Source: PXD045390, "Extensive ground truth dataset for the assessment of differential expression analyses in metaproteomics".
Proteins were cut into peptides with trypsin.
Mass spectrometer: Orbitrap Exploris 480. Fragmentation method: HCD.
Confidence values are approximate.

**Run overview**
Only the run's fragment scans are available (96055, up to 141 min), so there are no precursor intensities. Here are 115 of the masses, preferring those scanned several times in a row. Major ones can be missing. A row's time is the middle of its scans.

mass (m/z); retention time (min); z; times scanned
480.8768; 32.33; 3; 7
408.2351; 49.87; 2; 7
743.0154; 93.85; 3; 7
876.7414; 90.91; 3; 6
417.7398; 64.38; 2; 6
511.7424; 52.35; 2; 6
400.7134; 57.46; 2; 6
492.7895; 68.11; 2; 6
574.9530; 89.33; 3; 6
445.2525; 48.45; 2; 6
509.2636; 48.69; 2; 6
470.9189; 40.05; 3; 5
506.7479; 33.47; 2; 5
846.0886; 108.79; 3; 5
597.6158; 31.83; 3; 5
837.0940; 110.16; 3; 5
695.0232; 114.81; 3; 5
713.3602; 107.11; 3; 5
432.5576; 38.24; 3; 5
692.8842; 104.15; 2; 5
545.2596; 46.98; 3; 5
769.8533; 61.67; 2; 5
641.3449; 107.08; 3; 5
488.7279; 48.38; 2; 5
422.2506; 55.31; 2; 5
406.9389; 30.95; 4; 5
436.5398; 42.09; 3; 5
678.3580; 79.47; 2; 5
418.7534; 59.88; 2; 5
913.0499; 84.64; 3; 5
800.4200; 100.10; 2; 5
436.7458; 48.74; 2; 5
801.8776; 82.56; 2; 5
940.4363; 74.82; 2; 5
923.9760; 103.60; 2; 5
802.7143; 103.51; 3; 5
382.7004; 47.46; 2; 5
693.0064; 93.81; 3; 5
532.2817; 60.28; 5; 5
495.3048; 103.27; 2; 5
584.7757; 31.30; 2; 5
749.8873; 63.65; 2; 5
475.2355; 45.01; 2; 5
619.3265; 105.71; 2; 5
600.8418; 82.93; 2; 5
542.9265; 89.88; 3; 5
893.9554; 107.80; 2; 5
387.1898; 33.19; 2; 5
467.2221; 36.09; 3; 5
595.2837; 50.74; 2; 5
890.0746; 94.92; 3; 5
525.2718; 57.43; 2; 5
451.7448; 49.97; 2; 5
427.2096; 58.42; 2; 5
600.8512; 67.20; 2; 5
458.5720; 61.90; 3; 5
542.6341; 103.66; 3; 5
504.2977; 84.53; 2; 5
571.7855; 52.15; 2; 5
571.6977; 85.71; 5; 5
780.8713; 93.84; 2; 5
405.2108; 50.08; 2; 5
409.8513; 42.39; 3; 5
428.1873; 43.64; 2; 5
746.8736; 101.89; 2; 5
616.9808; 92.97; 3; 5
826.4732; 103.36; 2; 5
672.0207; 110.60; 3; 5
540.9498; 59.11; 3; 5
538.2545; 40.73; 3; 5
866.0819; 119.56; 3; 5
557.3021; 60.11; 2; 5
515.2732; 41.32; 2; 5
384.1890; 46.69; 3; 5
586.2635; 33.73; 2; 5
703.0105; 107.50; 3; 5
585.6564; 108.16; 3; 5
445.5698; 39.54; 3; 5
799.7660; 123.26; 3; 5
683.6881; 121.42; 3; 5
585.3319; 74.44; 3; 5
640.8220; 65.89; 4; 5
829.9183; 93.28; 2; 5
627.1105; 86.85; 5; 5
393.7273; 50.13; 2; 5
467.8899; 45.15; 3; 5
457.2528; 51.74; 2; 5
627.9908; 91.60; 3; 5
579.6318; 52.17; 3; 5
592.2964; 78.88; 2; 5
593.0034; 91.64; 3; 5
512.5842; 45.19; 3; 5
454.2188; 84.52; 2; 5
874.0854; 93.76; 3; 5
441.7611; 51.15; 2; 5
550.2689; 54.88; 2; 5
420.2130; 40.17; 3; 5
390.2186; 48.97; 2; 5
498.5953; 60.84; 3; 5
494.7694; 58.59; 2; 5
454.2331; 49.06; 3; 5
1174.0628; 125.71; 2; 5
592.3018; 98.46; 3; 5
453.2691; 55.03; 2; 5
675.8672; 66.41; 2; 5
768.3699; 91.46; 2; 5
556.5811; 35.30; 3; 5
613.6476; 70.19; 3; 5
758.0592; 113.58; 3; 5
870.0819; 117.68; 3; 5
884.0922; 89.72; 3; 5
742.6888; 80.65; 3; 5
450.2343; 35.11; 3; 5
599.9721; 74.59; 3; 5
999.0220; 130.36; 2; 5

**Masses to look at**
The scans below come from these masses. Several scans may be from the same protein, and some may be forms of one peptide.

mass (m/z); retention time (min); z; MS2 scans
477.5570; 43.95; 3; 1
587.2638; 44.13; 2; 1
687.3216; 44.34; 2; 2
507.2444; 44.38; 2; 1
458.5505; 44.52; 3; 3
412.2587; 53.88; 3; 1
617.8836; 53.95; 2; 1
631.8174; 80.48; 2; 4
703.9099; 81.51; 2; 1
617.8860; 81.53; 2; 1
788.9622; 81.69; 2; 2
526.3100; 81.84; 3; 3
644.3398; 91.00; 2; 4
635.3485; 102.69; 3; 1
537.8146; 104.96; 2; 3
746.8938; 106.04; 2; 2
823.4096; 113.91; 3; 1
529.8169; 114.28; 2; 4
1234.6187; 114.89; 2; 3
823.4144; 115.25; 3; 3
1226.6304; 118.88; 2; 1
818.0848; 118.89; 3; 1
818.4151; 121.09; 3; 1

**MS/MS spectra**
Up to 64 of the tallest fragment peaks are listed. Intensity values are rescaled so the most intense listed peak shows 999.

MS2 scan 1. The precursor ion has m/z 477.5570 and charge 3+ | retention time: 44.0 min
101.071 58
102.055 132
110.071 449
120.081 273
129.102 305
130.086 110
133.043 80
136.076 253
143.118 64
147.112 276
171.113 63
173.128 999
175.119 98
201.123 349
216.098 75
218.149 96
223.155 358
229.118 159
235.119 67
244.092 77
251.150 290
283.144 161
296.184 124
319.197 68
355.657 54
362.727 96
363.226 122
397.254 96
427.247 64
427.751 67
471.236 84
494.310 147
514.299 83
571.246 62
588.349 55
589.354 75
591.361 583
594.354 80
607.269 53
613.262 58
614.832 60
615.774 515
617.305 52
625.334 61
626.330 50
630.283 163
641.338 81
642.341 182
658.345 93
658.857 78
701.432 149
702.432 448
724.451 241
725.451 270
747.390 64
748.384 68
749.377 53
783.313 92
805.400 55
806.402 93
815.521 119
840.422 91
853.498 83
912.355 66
Identified fragments: imm(E) (102.055); imm(H) (110.071); y1-H2O (129.102); y1-NH3 (130.086); imm(C(cam)) (133.043); y1 (147.112); a2 (173.128); b2 (201.123); y2 (218.149); y3 (319.197); y8(2+) (471.236); y10(2+) (615.774); y7 (747.390)
Hits:
  SLC[+57.0215]EH[+57.0215]DLAETAK: strong
Source protein: Phosphoglycerate kinase (pgk, Q1MC31, Rhizobium johnstonii)

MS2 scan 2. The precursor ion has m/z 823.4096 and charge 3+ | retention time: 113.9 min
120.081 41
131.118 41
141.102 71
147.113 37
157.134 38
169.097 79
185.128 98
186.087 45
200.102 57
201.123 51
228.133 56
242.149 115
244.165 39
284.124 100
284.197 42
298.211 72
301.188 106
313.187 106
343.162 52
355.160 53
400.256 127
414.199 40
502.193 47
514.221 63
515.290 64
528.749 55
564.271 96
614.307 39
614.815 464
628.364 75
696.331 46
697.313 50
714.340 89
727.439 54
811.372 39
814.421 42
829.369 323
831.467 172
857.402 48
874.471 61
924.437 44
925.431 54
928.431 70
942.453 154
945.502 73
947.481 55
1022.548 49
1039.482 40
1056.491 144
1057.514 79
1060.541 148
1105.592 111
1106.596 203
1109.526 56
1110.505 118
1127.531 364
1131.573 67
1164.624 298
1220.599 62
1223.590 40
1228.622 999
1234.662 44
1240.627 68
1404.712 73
Identified fragments: internal PA-CO (141.102); y1 (147.113); internal AI-CO (157.134); internal PA (169.097); internal AI (185.128); internal AN (186.087); b3 (200.102); internal TV (201.123); internal IN (228.133); y2 (244.165); internal PAD (284.124); y3 (301.188); internal DIN (343.162); internal PADA (355.160); y4 (400.256); internal DINA (414.199); internal PADAM[+15.9949] (502.193); b6 (514.221); y5 (515.290); y12(2+) (614.815); y6 (628.364); b8-H2O (696.331); b8-NH3 (697.313); b8 (714.340); y7 (727.439); b9 (829.369); y8 (874.471); b10-H2O (924.437); b10-NH3 (925.431); b10 (942.453); y9 (945.502); b11-NH3 (1039.482); b11 (1056.491); y10 (1060.541); b12-H2O (1109.526); b12-NH3 (1110.505); b12 (1127.531); y11 (1131.573); y12-CH4SO (1164.624); b13-NH3 (1223.590); y12 (1228.622); b13 (1240.627)
Hits:
  AGAANETVDINAIPADAM[+15.9949]VLDVGPK: strong
Source protein: Phosphoglycerate kinase (pgk, Q1MC31, Rhizobium johnstonii)

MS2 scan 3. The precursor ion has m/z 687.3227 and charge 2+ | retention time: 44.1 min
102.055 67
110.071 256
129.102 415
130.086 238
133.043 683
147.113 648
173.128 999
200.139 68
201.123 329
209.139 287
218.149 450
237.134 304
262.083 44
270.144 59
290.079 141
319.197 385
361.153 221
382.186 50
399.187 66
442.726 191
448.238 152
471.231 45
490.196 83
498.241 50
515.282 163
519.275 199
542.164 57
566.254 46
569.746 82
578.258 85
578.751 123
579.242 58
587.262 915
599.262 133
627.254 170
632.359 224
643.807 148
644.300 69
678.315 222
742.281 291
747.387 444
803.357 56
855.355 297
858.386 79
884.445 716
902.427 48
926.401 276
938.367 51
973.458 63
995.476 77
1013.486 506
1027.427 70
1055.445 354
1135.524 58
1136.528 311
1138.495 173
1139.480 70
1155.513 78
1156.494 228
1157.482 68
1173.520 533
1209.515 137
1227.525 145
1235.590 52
Compared with scan 1, this peptide measures about 57.02 Da lighter. Recurring here: scan 1's b2, y1, y2, y3 and y7. Moved by the same mass, divided by the ion's charge: that scan's y8(2+) to 442.726, y10(2+) to 587.262.
Identified fragments: imm(E) (102.055); imm(H) (110.071); y1-H2O (129.102); y1-NH3 (130.086); imm(C(cam)) (133.043); y1 (147.113); a2 (173.128); y2-H2O (200.139); b2 (201.123); y2 (218.149); internal C[+57.0215]E-CO (262.083); internal C[+57.0215]E (290.079); y3 (319.197); b3 (361.153); y8(2+) (442.726); y4 (448.238); b4 (490.196); y9-H2O(2+) (498.241); y5 (519.275); internal C[+57.0215]EHD (542.164); b10-H2O(2+) (569.746); y10-H2O(2+) (578.258); b10(2+) (578.751); y10(2+) (587.262); a5 (599.262); b5 (627.254); y6 (632.359); y11(2+) (643.807); parent-H2O(2+) (678.315); b6 (742.281); y7 (747.387); y8 (884.445); b8 (926.401); y9-H2O (995.476); y9 (1013.486); b9 (1055.445); y10-H2O (1155.513); b10 (1156.494); y10 (1173.520); b11-H2O (1209.515); b11 (1227.525)
Hits:
  SLC[+57.0215]EHDLAETAK: very strong
Source protein: Phosphoglycerate kinase (pgk, Q1MC31, Rhizobium johnstonii)

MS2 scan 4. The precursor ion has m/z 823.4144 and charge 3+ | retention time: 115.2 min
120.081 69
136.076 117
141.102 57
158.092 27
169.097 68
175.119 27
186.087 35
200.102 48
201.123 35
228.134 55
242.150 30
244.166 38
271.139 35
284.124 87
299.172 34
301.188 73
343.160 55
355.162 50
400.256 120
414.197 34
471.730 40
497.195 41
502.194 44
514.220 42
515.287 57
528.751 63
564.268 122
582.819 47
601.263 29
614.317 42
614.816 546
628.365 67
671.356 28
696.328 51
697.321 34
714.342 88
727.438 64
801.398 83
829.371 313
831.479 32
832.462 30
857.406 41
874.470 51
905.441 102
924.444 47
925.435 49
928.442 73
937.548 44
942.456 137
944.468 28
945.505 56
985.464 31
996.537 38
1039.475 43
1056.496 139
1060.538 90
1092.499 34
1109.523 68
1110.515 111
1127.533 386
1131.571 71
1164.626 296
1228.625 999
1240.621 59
Same precursor as scan 2. The peaks in common include scan 2's y6, y7, y8, y9, y10, y11, y12 and y12(2+).
Identified fragments: internal PA-CO (141.102); internal AN-CO (158.092); internal PA (169.097); internal AN (186.087); b3 (200.102); internal TV (201.123); internal IN (228.134); y2 (244.166); b4 (271.139); internal PAD (284.124); internal INA (299.172); y3 (301.188); internal DIN (343.160); internal PADA (355.162); y4 (400.256); internal DINA (414.197); b6-NH3 (497.195); internal PADAM[+15.9949] (502.194); b6 (514.220); y5 (515.287); y12-CH4SO(2+) (582.819); internal PADAM[+15.9949]V (601.263); y12(2+) (614.816); y6 (628.365); y13(2+) (671.356); b8-H2O (696.328); b8-NH3 (697.321); b8 (714.342); y7 (727.438); b9 (829.371); y8 (874.470); b10-H2O (924.444); b10-NH3 (925.435); b10 (942.456); y9 (945.505); y10-CH4SO (996.537); b11-NH3 (1039.475); b11 (1056.496); y10 (1060.538); b12-H2O (1109.523); b12-NH3 (1110.515); b12 (1127.533); y11 (1131.571); y12-CH4SO (1164.626); y12 (1228.625); b13 (1240.621)
Hits:
  AGAANETVDINAIPADAM[+15.9949]VLDVGPK: very strong
Source protein: Phosphoglycerate kinase (pgk, Q1MC31, Rhizobium johnstonii)

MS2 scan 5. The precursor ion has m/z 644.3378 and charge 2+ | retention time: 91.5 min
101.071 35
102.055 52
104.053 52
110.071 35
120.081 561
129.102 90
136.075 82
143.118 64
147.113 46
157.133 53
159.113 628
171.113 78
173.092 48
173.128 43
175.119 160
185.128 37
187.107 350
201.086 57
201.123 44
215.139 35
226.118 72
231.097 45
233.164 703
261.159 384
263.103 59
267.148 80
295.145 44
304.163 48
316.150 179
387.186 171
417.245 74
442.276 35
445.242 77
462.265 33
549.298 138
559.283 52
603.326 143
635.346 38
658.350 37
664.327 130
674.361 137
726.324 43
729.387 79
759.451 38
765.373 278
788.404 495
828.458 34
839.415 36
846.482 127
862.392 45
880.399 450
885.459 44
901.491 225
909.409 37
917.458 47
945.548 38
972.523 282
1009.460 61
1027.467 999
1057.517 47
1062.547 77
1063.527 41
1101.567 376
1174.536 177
Identified fragments: imm(E) (102.055); a2 (159.113); y1 (175.119); b2 (187.107); y2 (304.163); b3 (316.150); b4 (387.186); y3 (417.245); y4 (603.326); y5 (674.361); y6 (788.404); y7 (901.491); y8 (972.523); y9 (1101.567)
Hits:
  SVEAINAWIER: very strong
Source protein: Phosphoglycerate kinase (pgk, Q1MC31, Rhizobium johnstonii)
Looks chimeric with: IFFDTDSSSIR, 2+, precursor 644.31. Ions: b2 (261.159); y4 (462.265); y5 (549.298); y6 (664.327); y7 (765.373); y8 (880.399); y9 (1027.467); y10 (1174.536)

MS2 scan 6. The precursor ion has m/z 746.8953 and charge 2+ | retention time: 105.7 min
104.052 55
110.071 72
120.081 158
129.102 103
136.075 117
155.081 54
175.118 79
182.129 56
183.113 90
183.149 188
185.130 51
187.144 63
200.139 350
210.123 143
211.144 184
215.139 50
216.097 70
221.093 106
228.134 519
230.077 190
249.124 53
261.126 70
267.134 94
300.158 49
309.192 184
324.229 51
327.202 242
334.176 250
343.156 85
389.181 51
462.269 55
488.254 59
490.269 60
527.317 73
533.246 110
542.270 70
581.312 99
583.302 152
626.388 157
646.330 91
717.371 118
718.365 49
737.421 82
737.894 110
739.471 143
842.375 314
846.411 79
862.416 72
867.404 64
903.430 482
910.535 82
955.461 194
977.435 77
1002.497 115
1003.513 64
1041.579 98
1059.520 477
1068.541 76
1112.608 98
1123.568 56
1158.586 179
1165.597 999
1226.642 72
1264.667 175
Identified fragments: imm(M) (104.052); imm(F) (120.081); b2-NH3 (211.144); y2-H2O (249.124); y2 (267.134); b5 (527.317); b6 (626.388); parent-H2O(2+) (737.894); b7 (739.471); y9 (867.404); b10 (910.535); b11 (1041.579); b12 (1112.608); b13 (1226.642)
Hits:
  KVDALVIGGGMANTF: very strong
Source protein: Phosphoglycerate kinase (pgk, Q1MC31, Rhizobium johnstonii)

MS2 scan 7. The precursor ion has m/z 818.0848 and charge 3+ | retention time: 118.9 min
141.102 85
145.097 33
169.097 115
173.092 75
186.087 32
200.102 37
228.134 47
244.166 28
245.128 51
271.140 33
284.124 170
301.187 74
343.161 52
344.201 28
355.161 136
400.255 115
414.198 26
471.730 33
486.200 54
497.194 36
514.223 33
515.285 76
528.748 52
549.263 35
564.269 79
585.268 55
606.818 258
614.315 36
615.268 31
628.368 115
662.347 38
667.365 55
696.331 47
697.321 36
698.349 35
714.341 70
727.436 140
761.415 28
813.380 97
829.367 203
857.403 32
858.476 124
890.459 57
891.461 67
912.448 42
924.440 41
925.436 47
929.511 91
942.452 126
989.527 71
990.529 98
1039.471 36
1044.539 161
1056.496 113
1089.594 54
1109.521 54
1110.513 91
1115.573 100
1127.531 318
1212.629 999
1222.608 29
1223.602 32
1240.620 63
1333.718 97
Against scan 2, this peptide measures about 15.97 Da lighter. The peaks in common include scan 2's b12, b13, y2, y3, y4, y5, y6 and y7. Moved by the same mass, divided by the ion's charge: scan 2's y9 to 929.511, y11 to 1115.573, y12 to 1212.629, y12(2+) to 606.818.
Identified fragments: internal PA-CO (141.102); internal PA (169.097); internal AN (186.087); b3 (200.102); internal IN (228.134); y2 (244.166); b4 (271.140); internal PAD (284.124); y3 (301.187); internal DIN (343.161); internal MVL (344.201); internal PADA (355.161); y4 (400.255); internal DINA (414.198); internal PADAM (486.200); b6-NH3 (497.194); b6 (514.223); y5 (515.285); internal PADAMV (585.268); y12(2+) (606.818); b7 (615.268); y6 (628.368); b8-H2O (696.331); b8-NH3 (697.321); b8 (714.341); y7 (727.436); b9 (829.367); y8 (858.476); b10-H2O (924.440); b10-H2O isotope (925.436); y9 (929.511); b10 (942.452); b11-NH3 (1039.471); y10 (1044.539); b11 (1056.496); b12-H2O (1109.521); b12-NH3 (1110.513); y11 (1115.573); b12 (1127.531); y12 (1212.629); b13-H2O (1222.608); b13-H2O isotope (1223.602); b13 (1240.620)
Hits:
  AGAANETVDINAIPADAMVLDVGPK: very strong
Source protein: Phosphoglycerate kinase (pgk, Q1MC31, Rhizobium johnstonii)
Looks chimeric with: TAEPFVVEVLSEASR, 2+, precursor 817.42. Ions: b2 (173.092); y5 (549.263); y6 (662.347); y7 (761.415); y8 (890.459); y9 (989.527)

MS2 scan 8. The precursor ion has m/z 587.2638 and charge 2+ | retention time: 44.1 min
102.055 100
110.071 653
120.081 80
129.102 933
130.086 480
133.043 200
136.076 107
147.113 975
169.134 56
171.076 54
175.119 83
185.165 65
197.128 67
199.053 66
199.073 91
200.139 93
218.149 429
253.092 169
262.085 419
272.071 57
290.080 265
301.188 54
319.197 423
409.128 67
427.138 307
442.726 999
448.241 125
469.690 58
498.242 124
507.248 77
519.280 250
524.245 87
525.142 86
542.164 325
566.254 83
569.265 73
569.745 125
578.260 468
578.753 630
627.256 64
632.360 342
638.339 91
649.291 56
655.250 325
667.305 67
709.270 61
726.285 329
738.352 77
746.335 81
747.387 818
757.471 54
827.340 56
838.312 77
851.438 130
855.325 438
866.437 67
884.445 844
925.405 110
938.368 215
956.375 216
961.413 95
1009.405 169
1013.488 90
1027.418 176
Relative to scan 3, this peptide measures about 200.12 Da lighter. Recurring here: that scan's y3, y4, y5, y6, y7, y8, y8(2+) and y9. Shifted by that mass: scan 3's b4 to 290.080 (b2 here), b5 to 427.138 (b3 here), b6 to 542.164 (b4 here), b8 to 726.285 (b6 here), b9 to 855.325 (b7 here).
Identified fragments: imm(E) (102.055); imm(H) (110.071); y1-H2O (129.102); y1-NH3 (130.086); a1 (133.043); y1 (147.113); y2-H2O (200.139); y2 (218.149); internal HD (253.092); a2 (262.085); b2-H2O (272.071); b2 (290.080); y3-H2O (301.188); y3 (319.197); b3-H2O (409.128); b3 (427.138); y8(2+) (442.726); y4 (448.241); b8-H2O(2+) (469.690); y9-H2O(2+) (498.242); y9(2+) (507.248); y5 (519.280); b4 (542.164); parent-H2O(2+) (578.260); parent-NH3(2+) (578.753); a5 (627.256); y6 (632.360); b5 (655.250); b6 (726.285); y7 (747.387); b7 (855.325); y8-H2O (866.437); y8 (884.445); b8-H2O (938.368); b8 (956.375); b9-H2O (1009.405); y9 (1013.488); b9 (1027.418)
Hits:
  C[+57.0215]EHDLAETAK: very strong
Source protein: Phosphoglycerate kinase (pgk, Q1MC31, Rhizobium johnstonii)

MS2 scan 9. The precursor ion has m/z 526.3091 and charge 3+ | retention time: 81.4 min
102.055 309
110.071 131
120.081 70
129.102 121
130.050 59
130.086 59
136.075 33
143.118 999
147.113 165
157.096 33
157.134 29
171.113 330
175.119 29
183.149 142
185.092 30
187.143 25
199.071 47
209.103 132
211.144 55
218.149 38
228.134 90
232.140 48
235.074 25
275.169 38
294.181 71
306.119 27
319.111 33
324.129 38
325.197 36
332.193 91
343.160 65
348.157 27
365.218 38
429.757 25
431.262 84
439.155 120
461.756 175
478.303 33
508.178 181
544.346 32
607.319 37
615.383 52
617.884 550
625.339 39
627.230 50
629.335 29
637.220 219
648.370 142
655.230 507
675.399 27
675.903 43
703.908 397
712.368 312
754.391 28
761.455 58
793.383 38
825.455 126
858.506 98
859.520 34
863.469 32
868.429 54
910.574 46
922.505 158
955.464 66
Identified fragments: y1-H2O (129.102); y1-NH3 (130.086); a2 (143.118); y1 (147.113); internal VG (157.096); b2 (171.113); y2 (218.149); b3 (228.134); y3 (275.169); internal PAR (325.197); y4 (332.193); b4 (343.160); y5 (431.262); y6 (544.346); y7 (615.383); y13(2+) (617.884); y14(2+) (675.399); y14(2+) isotope (675.903); y15(2+) (703.908); b9 (863.469); y10 (910.574)
Hits:
  GLGDPARPVVAIVGGAK: very strong
Source protein: Phosphoglycerate kinase (pgk, Q1MC31, Rhizobium johnstonii)
Looks chimeric with: HADDSEPLSM[+15.9949]LAFK, 3+, precursor 526.25. Ions: b2 (209.103); y2 (294.181); b3 (324.129); y3 (365.218); b4 (439.155); y4 (478.303); y5 (625.339); b6 (655.230); y6 (712.368); y7 (825.455); y8 (922.505)

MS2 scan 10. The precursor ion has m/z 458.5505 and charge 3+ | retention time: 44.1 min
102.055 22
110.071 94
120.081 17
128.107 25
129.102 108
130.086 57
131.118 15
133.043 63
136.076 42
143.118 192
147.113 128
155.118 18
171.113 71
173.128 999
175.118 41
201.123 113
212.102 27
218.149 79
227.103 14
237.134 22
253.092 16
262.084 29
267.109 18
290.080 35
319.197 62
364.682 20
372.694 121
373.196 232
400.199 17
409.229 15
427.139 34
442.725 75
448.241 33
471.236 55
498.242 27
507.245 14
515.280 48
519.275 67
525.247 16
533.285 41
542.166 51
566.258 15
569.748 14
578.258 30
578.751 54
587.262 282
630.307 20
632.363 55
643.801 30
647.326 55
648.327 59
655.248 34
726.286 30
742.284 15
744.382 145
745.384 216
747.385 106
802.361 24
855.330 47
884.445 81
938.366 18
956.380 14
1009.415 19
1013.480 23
Same neutral mass as scan 3, at another charge and at about the same time. Shared peaks include scan 3's y5, y6, y7, y8, y8(2+), y9, y10(2+) and y11(2+).
Identified fragments: imm(E) (102.055); imm(H) (110.071); y1-H2O (129.102); y1-NH3 (130.086); imm(C(cam)) (133.043); y1 (147.113); a2 (173.128); b2 (201.123); y2 (218.149); internal HD (253.092); internal C[+57.0215]E-CO (262.084); internal EH (267.109); internal C[+57.0215]E (290.080); y3 (319.197); internal C[+57.0215]EH (427.139); y8(2+) (442.725); y4 (448.241); y9-H2O(2+) (498.242); y9(2+) (507.245); y5 (519.275); internal C[+57.0215]EHD (542.166); b10-H2O(2+) (569.748); y10-H2O(2+) (578.258); b10(2+) (578.751); y10(2+) (587.262); y6 (632.363); y11(2+) (643.801); b6 (742.284); y7 (747.385); y8 (884.445); y9 (1013.480)
Hits:
  SLC[+57.0215]EHDLAETAK: very strong
Source protein: Phosphoglycerate kinase (pgk, Q1MC31, Rhizobium johnstonii)
Looks chimeric with: HVYAVGDDPEAAK, 3+, precursor 457.89. Ions: b2 (237.134); b3 (400.199); b4 (471.236); y5 (515.280); y6 (630.307); y8 (802.361)

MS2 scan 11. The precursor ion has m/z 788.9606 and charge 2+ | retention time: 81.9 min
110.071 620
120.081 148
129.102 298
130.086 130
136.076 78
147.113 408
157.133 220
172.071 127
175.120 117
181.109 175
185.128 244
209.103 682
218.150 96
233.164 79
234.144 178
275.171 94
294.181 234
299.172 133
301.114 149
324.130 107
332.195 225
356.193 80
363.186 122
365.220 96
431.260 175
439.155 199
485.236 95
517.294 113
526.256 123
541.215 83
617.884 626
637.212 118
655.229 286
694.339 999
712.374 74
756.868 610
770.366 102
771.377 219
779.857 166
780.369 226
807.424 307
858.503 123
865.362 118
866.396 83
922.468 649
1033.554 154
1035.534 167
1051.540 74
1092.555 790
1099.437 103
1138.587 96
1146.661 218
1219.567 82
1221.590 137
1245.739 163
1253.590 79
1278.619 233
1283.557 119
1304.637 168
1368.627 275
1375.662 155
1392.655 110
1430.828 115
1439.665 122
The same neutral mass as scan 9, in a different charge state and at about the same time. Shared peaks include scan 9's y1, y2, y3, y4, y5 and y13(2+).
Identified fragments: y1-H2O (129.102); y1-NH3 (130.086); y1 (147.113); y2 (218.150); y3 (275.171); y4 (332.195); y5 (431.260); b11(2+) (517.294); y13(2+) (617.884); b12 (1146.661); b13 (1245.739); b16 (1430.828)
Hits:
  GLGDPARPVVAIVGGAK: strong
Source protein: Phosphoglycerate kinase (pgk, Q1MC31, Rhizobium johnstonii)
Looks chimeric with: LANGEGLDLPAYESK, 2+, precursor 788.90. Ions: b2 (185.128); y2 (234.144); b3 (299.172); b4 (356.193); y3 (363.186); b5 (485.236); y6 (694.339); b8 (770.366); y7 (807.424); y9 (1035.534); b11 (1051.540); y10 (1092.555); y12 (1278.619); y13 (1392.655)

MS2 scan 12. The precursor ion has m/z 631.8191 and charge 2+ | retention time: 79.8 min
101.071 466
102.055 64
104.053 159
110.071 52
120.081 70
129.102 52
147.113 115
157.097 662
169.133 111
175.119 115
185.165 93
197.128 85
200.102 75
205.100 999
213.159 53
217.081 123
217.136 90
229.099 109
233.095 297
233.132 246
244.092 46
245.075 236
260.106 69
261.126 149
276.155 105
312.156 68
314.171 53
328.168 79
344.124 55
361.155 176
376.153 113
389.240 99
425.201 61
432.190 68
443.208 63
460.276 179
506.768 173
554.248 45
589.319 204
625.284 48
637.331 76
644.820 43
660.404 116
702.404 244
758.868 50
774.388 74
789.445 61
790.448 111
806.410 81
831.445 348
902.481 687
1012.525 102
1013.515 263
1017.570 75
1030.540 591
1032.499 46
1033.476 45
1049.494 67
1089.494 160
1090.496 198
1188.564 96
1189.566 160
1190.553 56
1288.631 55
Identified fragments: imm(Q) (101.071); imm(E) (102.055); imm(M) (104.053); y1-H2O (129.102); y1 (147.113); internal QA (200.102); a2 (205.100); b2 (233.095); internal MQ (260.106); y2 (276.155); internal AEL (314.171); b3-NH3 (344.124); b3 (361.155); y3 (389.240); b4 (432.190); y4 (460.276); y9-H2O(2+) (506.768); y5 (589.319); y6 (702.404); y7 (831.445); y8 (902.481); y9-H2O (1012.525); y9-NH3 (1013.515); y9 (1030.540)
Hits:
  TMQAELEALEK: very strong
Source protein: Phosphoglycerate kinase (pgk, Q1MC31, Rhizobium johnstonii)
Looks chimeric with: M[+15.9949]LDPMVVGEEHYEVAR, 3+, precursor 630.96. Ions: y1 (175.119); b2 (261.126); b3 (376.153); y5 (637.331); y6 (774.388); y9 (1089.494); y10 (1188.564)

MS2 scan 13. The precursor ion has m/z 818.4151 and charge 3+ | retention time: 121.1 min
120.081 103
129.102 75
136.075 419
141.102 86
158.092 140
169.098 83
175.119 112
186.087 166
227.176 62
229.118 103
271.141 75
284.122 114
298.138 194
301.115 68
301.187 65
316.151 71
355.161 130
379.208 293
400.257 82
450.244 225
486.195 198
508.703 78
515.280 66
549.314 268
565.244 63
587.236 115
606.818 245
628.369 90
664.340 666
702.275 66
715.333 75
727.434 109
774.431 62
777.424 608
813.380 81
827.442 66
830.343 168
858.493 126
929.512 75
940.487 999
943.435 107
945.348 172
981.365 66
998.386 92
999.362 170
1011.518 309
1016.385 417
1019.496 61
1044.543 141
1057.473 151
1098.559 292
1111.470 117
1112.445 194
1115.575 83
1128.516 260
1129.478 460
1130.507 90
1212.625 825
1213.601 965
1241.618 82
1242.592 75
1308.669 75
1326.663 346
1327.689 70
Identified fragments: y1-H2O (129.102); b4 (271.141); internal PAD (284.122); internal TVD-H2O (298.138); y3 (301.187); internal TVD (316.151); internal PADA (355.161); y4 (400.257); y5 (515.280); y12(2+) (606.818); y6 (628.369); y7 (727.434); y9 (929.512); y10 (1044.543); b11 (1057.473); y11-NH3 (1098.559); b12-NH3 (1111.470); y11 (1115.575); b12 (1128.516); y12 (1212.625); a13 (1213.601); b13 (1241.618); y13-NH3 (1308.669)
Hits:
  AGAANETVDIDAIPADAMVLDVGPK: very strong
Source protein: Phosphoglycerate kinase (pgk, Q1MC31, Rhizobium johnstonii) (or a close relative)

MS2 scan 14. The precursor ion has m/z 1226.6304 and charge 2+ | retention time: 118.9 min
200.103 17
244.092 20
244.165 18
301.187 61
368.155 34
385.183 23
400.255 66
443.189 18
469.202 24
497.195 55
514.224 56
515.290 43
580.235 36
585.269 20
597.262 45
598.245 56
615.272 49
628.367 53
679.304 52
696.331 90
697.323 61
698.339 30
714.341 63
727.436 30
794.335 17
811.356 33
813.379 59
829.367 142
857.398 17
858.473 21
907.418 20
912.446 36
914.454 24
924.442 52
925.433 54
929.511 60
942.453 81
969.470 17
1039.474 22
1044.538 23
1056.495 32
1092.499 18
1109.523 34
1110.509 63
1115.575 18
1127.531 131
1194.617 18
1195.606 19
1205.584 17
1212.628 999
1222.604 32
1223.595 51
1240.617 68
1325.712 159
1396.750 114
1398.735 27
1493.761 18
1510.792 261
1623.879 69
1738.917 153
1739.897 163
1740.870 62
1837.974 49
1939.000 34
The same neutral mass as scan 7, at another charge and at about the same time. Recurring here: scan 7's y4, y6, y7, y8, y9, y10, y11 and y12.
Identified fragments: b3 (200.103); internal NE (244.092); y2 (244.165); y3 (301.187); b5-NH3 (368.155); b5 (385.183); y4 (400.255); b6-NH3 (497.195); b6 (514.224); internal PADAMV (585.269); b7-H2O (597.262); b7-NH3 (598.245); b7 (615.272); y6 (628.367); b8-H2O (696.331); b8 (714.341); y7 (727.436); b9-H2O (811.356); b9 (829.367); y8 (858.473); a10 (914.454); b10-H2O (924.442); b10-NH3 (925.433); y9 (929.511); b10 (942.453); b11-NH3 (1039.474); y10 (1044.538); b11 (1056.495); b12-H2O (1109.523); b12-NH3 (1110.509); y11 (1115.575); b12 (1127.531); y12-H2O (1194.617); y12-NH3 (1195.606); y12 (1212.628); b13-H2O (1222.604); b13-NH3 (1223.595); b13 (1240.617); y13 (1325.712); y14 (1396.750); y15-NH3 (1493.761); y15 (1510.792); y16 (1623.879); y17 (1738.917); y18 (1837.974)
Hits:
  AGAANETVDINAIPADAMVLDVGPK: strong
Source protein: Phosphoglycerate kinase (pgk, Q1MC31, Rhizobium johnstonii)

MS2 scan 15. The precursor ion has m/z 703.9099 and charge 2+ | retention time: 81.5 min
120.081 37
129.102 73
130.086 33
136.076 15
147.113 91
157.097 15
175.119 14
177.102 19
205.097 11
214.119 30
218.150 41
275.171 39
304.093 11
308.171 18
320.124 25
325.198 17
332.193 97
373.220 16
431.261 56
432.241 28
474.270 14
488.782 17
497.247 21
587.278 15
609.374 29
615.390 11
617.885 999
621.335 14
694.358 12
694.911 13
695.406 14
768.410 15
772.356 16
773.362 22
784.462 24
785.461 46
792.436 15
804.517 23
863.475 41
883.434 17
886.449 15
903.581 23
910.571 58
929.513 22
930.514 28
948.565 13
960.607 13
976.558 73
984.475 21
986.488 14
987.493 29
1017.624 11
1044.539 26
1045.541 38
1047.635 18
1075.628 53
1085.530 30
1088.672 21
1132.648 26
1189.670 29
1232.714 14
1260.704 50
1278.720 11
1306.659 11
Against scan 9, the neutral mass is about 170.10 Da lighter. Shared peaks include that scan's y1, y2, y3, y4, y5, y10 and y13(2+).
Identified fragments: y1-H2O (129.102); y1-NH3 (130.086); y1 (147.113); internal VG (157.097); internal VGG (214.119); y2 (218.150); y3 (275.171); internal PAR (325.198); y4 (332.193); y5 (431.261); b9(2+) (432.241); b10(2+) (488.782); b5 (497.247); y13-NH3(2+) (609.374); y13(2+) (617.885); b8 (792.436); b9 (863.475); y10 (910.571); a10 (948.565); b10 (976.558); a11 (1047.635); b11 (1075.628); b12 (1132.648); b13 (1189.670); a14 (1232.714); b14 (1260.704)
Hits:
  GDPARPVVAIVGGAK: very strong
Source protein: Phosphoglycerate kinase (pgk, Q1MC31, Rhizobium johnstonii)

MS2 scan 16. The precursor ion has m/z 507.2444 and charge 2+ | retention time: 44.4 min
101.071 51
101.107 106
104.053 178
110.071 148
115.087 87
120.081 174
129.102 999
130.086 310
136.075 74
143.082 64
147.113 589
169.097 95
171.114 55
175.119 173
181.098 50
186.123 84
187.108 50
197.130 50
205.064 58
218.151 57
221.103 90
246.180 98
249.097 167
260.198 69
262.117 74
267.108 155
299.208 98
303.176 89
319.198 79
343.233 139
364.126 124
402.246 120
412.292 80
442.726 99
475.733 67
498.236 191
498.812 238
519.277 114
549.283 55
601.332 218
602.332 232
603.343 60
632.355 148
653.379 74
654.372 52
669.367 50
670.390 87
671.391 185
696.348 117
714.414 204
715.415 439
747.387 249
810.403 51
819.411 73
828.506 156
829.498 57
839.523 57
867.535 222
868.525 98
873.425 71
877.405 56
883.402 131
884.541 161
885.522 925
Against scan 8, this peptide measures about 160.04 Da lighter. Recurring here: scan 8's y1, y2, y3, y5, y6, y7 and y8(2+).
Identified fragments: imm(K) (101.107); imm(H) (110.071); y1-H2O (129.102); y1-NH3 (130.086); y1 (147.113); y2 (218.151); b2-H2O (249.097); b2 (267.108); y3 (319.198); b3-H2O (364.126); y8(2+) (442.726); y5 (519.277); y6 (632.355); y7 (747.387)
Hits:
  EHDLAETAK: strong
Source protein: Phosphoglycerate kinase (pgk, Q1MC31, Rhizobium johnstonii)

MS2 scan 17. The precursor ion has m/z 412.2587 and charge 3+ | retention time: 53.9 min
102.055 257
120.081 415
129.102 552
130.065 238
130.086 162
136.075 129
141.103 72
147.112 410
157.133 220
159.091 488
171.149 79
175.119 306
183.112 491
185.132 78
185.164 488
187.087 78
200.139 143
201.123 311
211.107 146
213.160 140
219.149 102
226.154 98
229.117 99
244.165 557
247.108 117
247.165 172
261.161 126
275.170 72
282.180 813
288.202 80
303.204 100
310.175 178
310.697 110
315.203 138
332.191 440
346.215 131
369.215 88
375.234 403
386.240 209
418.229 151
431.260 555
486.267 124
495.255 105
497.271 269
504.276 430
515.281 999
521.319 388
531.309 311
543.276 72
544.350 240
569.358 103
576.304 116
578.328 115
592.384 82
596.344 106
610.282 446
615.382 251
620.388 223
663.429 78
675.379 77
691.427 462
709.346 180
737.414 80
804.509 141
Relative to scan 15, this peptide measures about 172.05 Da lighter. Recurring here: scan 15's y1, y3, y4 and y5. Moved by the same mass, divided by the ion's charge: that scan's b8 to 620.388 (b6 here), b9 to 691.427 (b7 here), b9(2+) to 346.215 (b7(2+) here), b10 to 804.509 (b8 here).
Identified fragments: y1-H2O (129.102); y1-NH3 (130.086); a2 (141.103); y1 (147.112); y2-H2O (200.139); y2-NH3 (201.123); b5(2+) (261.161); y3 (275.170); b6(2+) (310.697); y4 (332.191); b7(2+) (346.215); y5 (431.260); b5 (521.319); y6 (544.350); y12(2+) (569.358); y7 (615.382); b6 (620.388); a7 (663.429); b7 (691.427); b8 (804.509)
Hits:
  PARPVVAIVGGAK: very strong
Source protein: Phosphoglycerate kinase (pgk, Q1MC31, Rhizobium johnstonii)

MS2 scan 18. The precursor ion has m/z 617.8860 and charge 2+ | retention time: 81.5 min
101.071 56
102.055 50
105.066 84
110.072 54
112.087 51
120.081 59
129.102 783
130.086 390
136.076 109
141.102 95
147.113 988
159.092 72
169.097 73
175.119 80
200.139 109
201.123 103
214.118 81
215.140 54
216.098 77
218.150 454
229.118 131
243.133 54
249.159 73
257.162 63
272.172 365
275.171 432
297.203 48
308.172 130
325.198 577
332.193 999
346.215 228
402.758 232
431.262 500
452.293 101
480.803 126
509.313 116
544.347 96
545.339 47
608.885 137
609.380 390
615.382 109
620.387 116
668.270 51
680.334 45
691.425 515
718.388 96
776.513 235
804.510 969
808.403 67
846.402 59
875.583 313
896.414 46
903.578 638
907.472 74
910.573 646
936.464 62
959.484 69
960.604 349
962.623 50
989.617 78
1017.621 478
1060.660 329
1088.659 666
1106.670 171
Same neutral mass as scan 17, in a different charge state, but 28 min later. The peaks in common include scan 17's b7(2+), b8, y1, y3, y4, y5, y6 and y7.
Identified fragments: imm(R-NH3) (112.087); y1-H2O (129.102); y1-NH3 (130.086); a2 (141.102); y1 (147.113); b2 (169.097); y2-H2O (200.139); y2-NH3 (201.123); internal VGG (214.118); y2 (218.150); y3-H2O (257.162); y3 (275.171); a3 (297.203); b3-NH3 (308.172); b3 (325.198); y4 (332.193); b7(2+) (346.215); b8(2+) (402.758); y5 (431.262); b9(2+) (452.293); b10(2+) (480.803); b11(2+) (509.313); y6 (544.347); parent-H2O(2+) (608.885); y7 (615.382); b6 (620.387); b7 (691.425); a8 (776.513); b8 (804.510); a9 (875.583); b9 (903.578); y10 (910.573); b10 (960.604); b11 (1017.621); a12 (1060.660); b12 (1088.659)
Hits:
  PARPVVAIVGGAK: very strong
Source protein: Phosphoglycerate kinase (pgk, Q1MC31, Rhizobium johnstonii)

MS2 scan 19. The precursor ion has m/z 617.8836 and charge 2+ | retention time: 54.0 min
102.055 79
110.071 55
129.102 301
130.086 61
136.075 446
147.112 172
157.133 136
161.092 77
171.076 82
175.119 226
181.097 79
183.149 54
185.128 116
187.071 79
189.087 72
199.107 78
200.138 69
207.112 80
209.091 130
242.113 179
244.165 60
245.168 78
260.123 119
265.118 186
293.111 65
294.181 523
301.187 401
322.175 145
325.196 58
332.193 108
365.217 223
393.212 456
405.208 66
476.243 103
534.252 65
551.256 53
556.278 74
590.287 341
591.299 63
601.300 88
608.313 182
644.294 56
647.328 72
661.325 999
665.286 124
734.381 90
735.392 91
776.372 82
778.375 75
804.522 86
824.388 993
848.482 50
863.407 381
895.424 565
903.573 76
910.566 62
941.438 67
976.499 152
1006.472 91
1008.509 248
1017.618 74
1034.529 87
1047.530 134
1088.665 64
The same neutral mass as scan 17, at another charge and at about the same time. The peaks in common include scan 17's b8, y1 and y4.
Identified fragments: y1-H2O (129.102); y1-NH3 (130.086); y1 (147.112); y2-H2O (200.138); b3 (325.196); y4 (332.193); b8 (804.522); b9 (903.573); y10 (910.566); b11 (1017.618); b12 (1088.665)
Hits:
  PARPVVAIVGGAK: moderate
Source protein: Phosphoglycerate kinase (pgk, Q1MC31, Rhizobium johnstonii), if the peptide is right

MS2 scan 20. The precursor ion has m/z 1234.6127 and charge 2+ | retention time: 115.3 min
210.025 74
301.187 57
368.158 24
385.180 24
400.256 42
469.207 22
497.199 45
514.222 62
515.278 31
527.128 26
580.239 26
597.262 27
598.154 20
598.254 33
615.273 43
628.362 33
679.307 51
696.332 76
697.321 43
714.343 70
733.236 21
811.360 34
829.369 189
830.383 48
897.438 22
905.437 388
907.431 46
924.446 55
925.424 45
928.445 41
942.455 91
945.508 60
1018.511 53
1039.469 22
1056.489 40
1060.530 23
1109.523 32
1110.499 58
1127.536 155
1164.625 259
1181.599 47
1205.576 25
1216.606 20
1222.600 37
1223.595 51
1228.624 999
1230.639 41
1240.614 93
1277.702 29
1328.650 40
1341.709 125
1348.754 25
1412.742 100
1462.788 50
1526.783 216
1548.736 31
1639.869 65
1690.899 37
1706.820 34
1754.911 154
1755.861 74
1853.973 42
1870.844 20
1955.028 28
Same neutral mass as scan 2, at another charge. The peaks in common include scan 2's b13, y3, y4, y5, y6, y9, y10 and y12.
Identified fragments: y3 (301.187); b5-NH3 (368.158); b5 (385.180); y4 (400.256); b6-NH3 (497.199); b6 (514.222); y5 (515.278); b7-H2O (597.262); b7-NH3 (598.254); b7 (615.273); y6 (628.362); b8-H2O (696.332); b8-NH3 (697.321); b8 (714.343); b9-H2O (811.360); b9 (829.369); b10-H2O (924.446); b10-NH3 (925.424); b10 (942.455); y9 (945.508); b11-NH3 (1039.469); b11 (1056.489); y10 (1060.530); b12-H2O (1109.523); b12-NH3 (1110.499); b12 (1127.536); y12-CH4SO (1164.625); b13-H2O (1222.600); b13-NH3 (1223.595); y12 (1228.624); b13 (1240.614); y13-CH4SO (1277.702); y13 (1341.709); y14-CH4SO (1348.754); y14 (1412.742); y15-CH4SO (1462.788); y15 (1526.783); y16 (1639.869); y17-CH4SO (1690.899); y17 (1754.911); y18 (1853.973); y19 (1955.028)
Hits:
  AGAANETVDINAIPADAM[+15.9949]VLDVGPK: strong
Source protein: Phosphoglycerate kinase (pgk, Q1MC31, Rhizobium johnstonii)

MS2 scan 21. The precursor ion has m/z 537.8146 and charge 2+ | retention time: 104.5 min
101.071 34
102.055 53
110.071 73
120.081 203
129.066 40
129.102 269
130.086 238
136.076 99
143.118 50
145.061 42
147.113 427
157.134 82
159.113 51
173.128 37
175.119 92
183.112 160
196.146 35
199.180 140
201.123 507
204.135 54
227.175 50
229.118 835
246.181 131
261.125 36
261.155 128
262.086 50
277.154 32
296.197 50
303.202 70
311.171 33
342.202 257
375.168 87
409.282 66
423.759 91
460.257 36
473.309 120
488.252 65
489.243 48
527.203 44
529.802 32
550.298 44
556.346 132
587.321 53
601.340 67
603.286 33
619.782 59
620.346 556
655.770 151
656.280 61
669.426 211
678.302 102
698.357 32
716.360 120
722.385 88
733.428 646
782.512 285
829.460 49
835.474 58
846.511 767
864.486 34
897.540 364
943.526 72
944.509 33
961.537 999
Identified fragments: y1-H2O (129.102); y1-NH3 (130.086); y1 (147.113); internal LL-CO (199.180); a2 (201.123); internal LL (227.175); b2 (229.118); y2 (246.181); internal LM[+15.9949] (261.125); internal M[+15.9949]N (262.086); b3 (342.202); internal LM[+15.9949]N (375.168); y7(2+) (423.759); y4 (473.309); internal LLM[+15.9949]N (488.252); y5-CH4SO (556.346); y5 (620.346); y6-CH4SO (669.426); b6-H2O (698.357); b6 (716.360); y6 (733.428); y7-CH4SO (782.512); y7 (846.511); y8-CH4SO (897.540); y8-H2O (943.526); y8-NH3 (944.509); y8 (961.537)
Hits:
  IDLLM[+15.9949]NLVK: very strong
Source protein: Phosphoglycerate kinase (pgk, Q1MC31, Rhizobium johnstonii)

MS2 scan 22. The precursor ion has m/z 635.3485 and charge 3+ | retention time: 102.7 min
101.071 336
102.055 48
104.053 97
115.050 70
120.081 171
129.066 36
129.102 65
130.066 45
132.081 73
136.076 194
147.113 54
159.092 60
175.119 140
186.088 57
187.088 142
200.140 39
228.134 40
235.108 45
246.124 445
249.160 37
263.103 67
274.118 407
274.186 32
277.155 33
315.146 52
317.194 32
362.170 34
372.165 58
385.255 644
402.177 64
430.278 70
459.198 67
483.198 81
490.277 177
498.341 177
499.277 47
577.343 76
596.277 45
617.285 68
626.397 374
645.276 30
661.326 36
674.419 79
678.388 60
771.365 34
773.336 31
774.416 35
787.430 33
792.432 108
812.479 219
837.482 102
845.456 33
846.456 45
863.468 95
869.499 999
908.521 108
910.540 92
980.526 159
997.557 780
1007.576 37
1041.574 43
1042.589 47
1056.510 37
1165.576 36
Relative to scan 6, the neutral mass is about 411.25 Da heavier. Shared peaks include scan 6's b6, b10 and b11. Shifted by that mass: scan 6's y2 to 678.388 (y6 here).
Identified fragments: imm(M) (104.053); imm(F) (120.081); y1 (175.119); y3 (317.194); y4 (430.278); y5 (577.343); b6 (626.397); y6 (678.388); y7-H2O (774.416); y7 (792.432); y8-H2O (845.456); y8-NH3 (846.456); y8 (863.468); b10 (910.540); b11 (1041.574); y12 (1165.576)
Hits:
  KVDALVIGGGMANTFIAAR: very strong
Source protein: Phosphoglycerate kinase (pgk, Q1MC31, Rhizobium johnstonii)
Looks chimeric with: SWQGWQIPIR, 2+, precursor 635.84. Ions: b2 (274.118); y3 (385.255); b3 (402.177); b4 (459.198); y4 (498.341); b5 (645.276); b6 (773.336); y6 (812.479); y7 (869.499); y8 (997.557)

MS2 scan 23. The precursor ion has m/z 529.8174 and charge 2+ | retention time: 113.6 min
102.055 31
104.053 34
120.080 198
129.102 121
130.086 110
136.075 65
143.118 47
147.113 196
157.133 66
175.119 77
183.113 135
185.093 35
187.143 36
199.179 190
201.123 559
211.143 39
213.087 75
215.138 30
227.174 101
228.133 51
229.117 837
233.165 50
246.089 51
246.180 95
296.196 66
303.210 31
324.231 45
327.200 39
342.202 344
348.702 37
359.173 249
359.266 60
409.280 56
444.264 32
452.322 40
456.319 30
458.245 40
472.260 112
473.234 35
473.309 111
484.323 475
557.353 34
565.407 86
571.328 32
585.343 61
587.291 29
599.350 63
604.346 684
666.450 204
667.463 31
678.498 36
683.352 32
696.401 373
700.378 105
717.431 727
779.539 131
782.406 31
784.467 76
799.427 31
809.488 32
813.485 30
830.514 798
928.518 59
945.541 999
Against scan 21, the neutral mass is about 15.99 Da lighter. Shared peaks include scan 21's b2, b3, y1, y2 and y4. Moved by the same mass: scan 21's y5 to 604.346, y6 to 717.431, y7 to 830.514, y8 to 945.541.
Identified fragments: imm(M) (104.053); y1-H2O (129.102); y1-NH3 (130.086); y1 (147.113); internal LL-CO (199.179); a2 (201.123); internal LL (227.174); internal NL (228.133); b2 (229.117); internal MN (246.089); y2 (246.180); internal NLV (327.200); b3 (342.202); internal LMN (359.173); y3 (359.266); internal MNLV (458.245); internal LLMN (472.260); y4 (473.309); y5 (604.346); y6 (717.431); y7-NH3 (813.485); y7 (830.514); y8-NH3 (928.518); y8 (945.541)
Hits:
  IDLLMNLVK: very strong
Source protein: Phosphoglycerate kinase (pgk, Q1MC31, Rhizobium johnstonii)
Looks chimeric with: TIKPLIILPDPVLR, 3+, precursor 530.01. Ions: y1 (175.119); b2 (215.138); y4 (484.323); y5 (599.350); b6 (666.450); y6 (696.401); b7 (779.539); y7 (809.488)

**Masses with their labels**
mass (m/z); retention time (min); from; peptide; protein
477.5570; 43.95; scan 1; SLC[+57.0215]EH[+57.0215]DLAETAK; pgk
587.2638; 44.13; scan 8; C[+57.0215]EHDLAETAK; pgk
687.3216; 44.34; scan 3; SLC[+57.0215]EHDLAETAK; pgk
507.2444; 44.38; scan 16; EHDLAETAK; pgk
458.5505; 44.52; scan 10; SLC[+57.0215]EHDLAETAK; pgk
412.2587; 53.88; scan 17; PARPVVAIVGGAK; pgk
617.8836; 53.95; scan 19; PARPVVAIVGGAK (uncertain); pgk, if the peptide is right
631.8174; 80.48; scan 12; TMQAELEALEK; pgk
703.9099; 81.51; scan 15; GDPARPVVAIVGGAK; pgk
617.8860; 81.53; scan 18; PARPVVAIVGGAK; pgk
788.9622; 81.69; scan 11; GLGDPARPVVAIVGGAK; pgk
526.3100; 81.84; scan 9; GLGDPARPVVAIVGGAK; pgk
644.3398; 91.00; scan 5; SVEAINAWIER; pgk
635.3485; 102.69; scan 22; KVDALVIGGGMANTFIAAR; pgk
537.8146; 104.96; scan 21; IDLLM[+15.9949]NLVK; pgk
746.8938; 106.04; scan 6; KVDALVIGGGMANTF; pgk
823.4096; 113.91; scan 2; AGAANETVDINAIPADAM[+15.9949]VLDVGPK; pgk
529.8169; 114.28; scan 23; IDLLMNLVK; pgk
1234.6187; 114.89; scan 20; AGAANETVDINAIPADAM[+15.9949]VLDVGPK; pgk
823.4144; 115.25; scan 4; AGAANETVDINAIPADAM[+15.9949]VLDVGPK; pgk
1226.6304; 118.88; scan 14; AGAANETVDINAIPADAMVLDVGPK; pgk
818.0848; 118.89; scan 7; AGAANETVDINAIPADAMVLDVGPK; pgk
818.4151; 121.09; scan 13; AGAANETVDIDAIPADAMVLDVGPK; pgk (or a close relative)

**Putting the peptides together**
- Scans 1, 2, 3, 4, 5, 6, 7, 8, 9, 10, 11, 12, 13, 14, 15, 16, 17, 18, 20, 21, 22 and 23: 13 peptides of Phosphoglycerate kinase (pgk, Q1MC31, Rhizobium johnstonii). These scans cover residues 172-199, 204-231, 238-249 and 276-311 of its 401 residues. 1 of the peptides could also come from a close relative. Scan 19 may belong here too.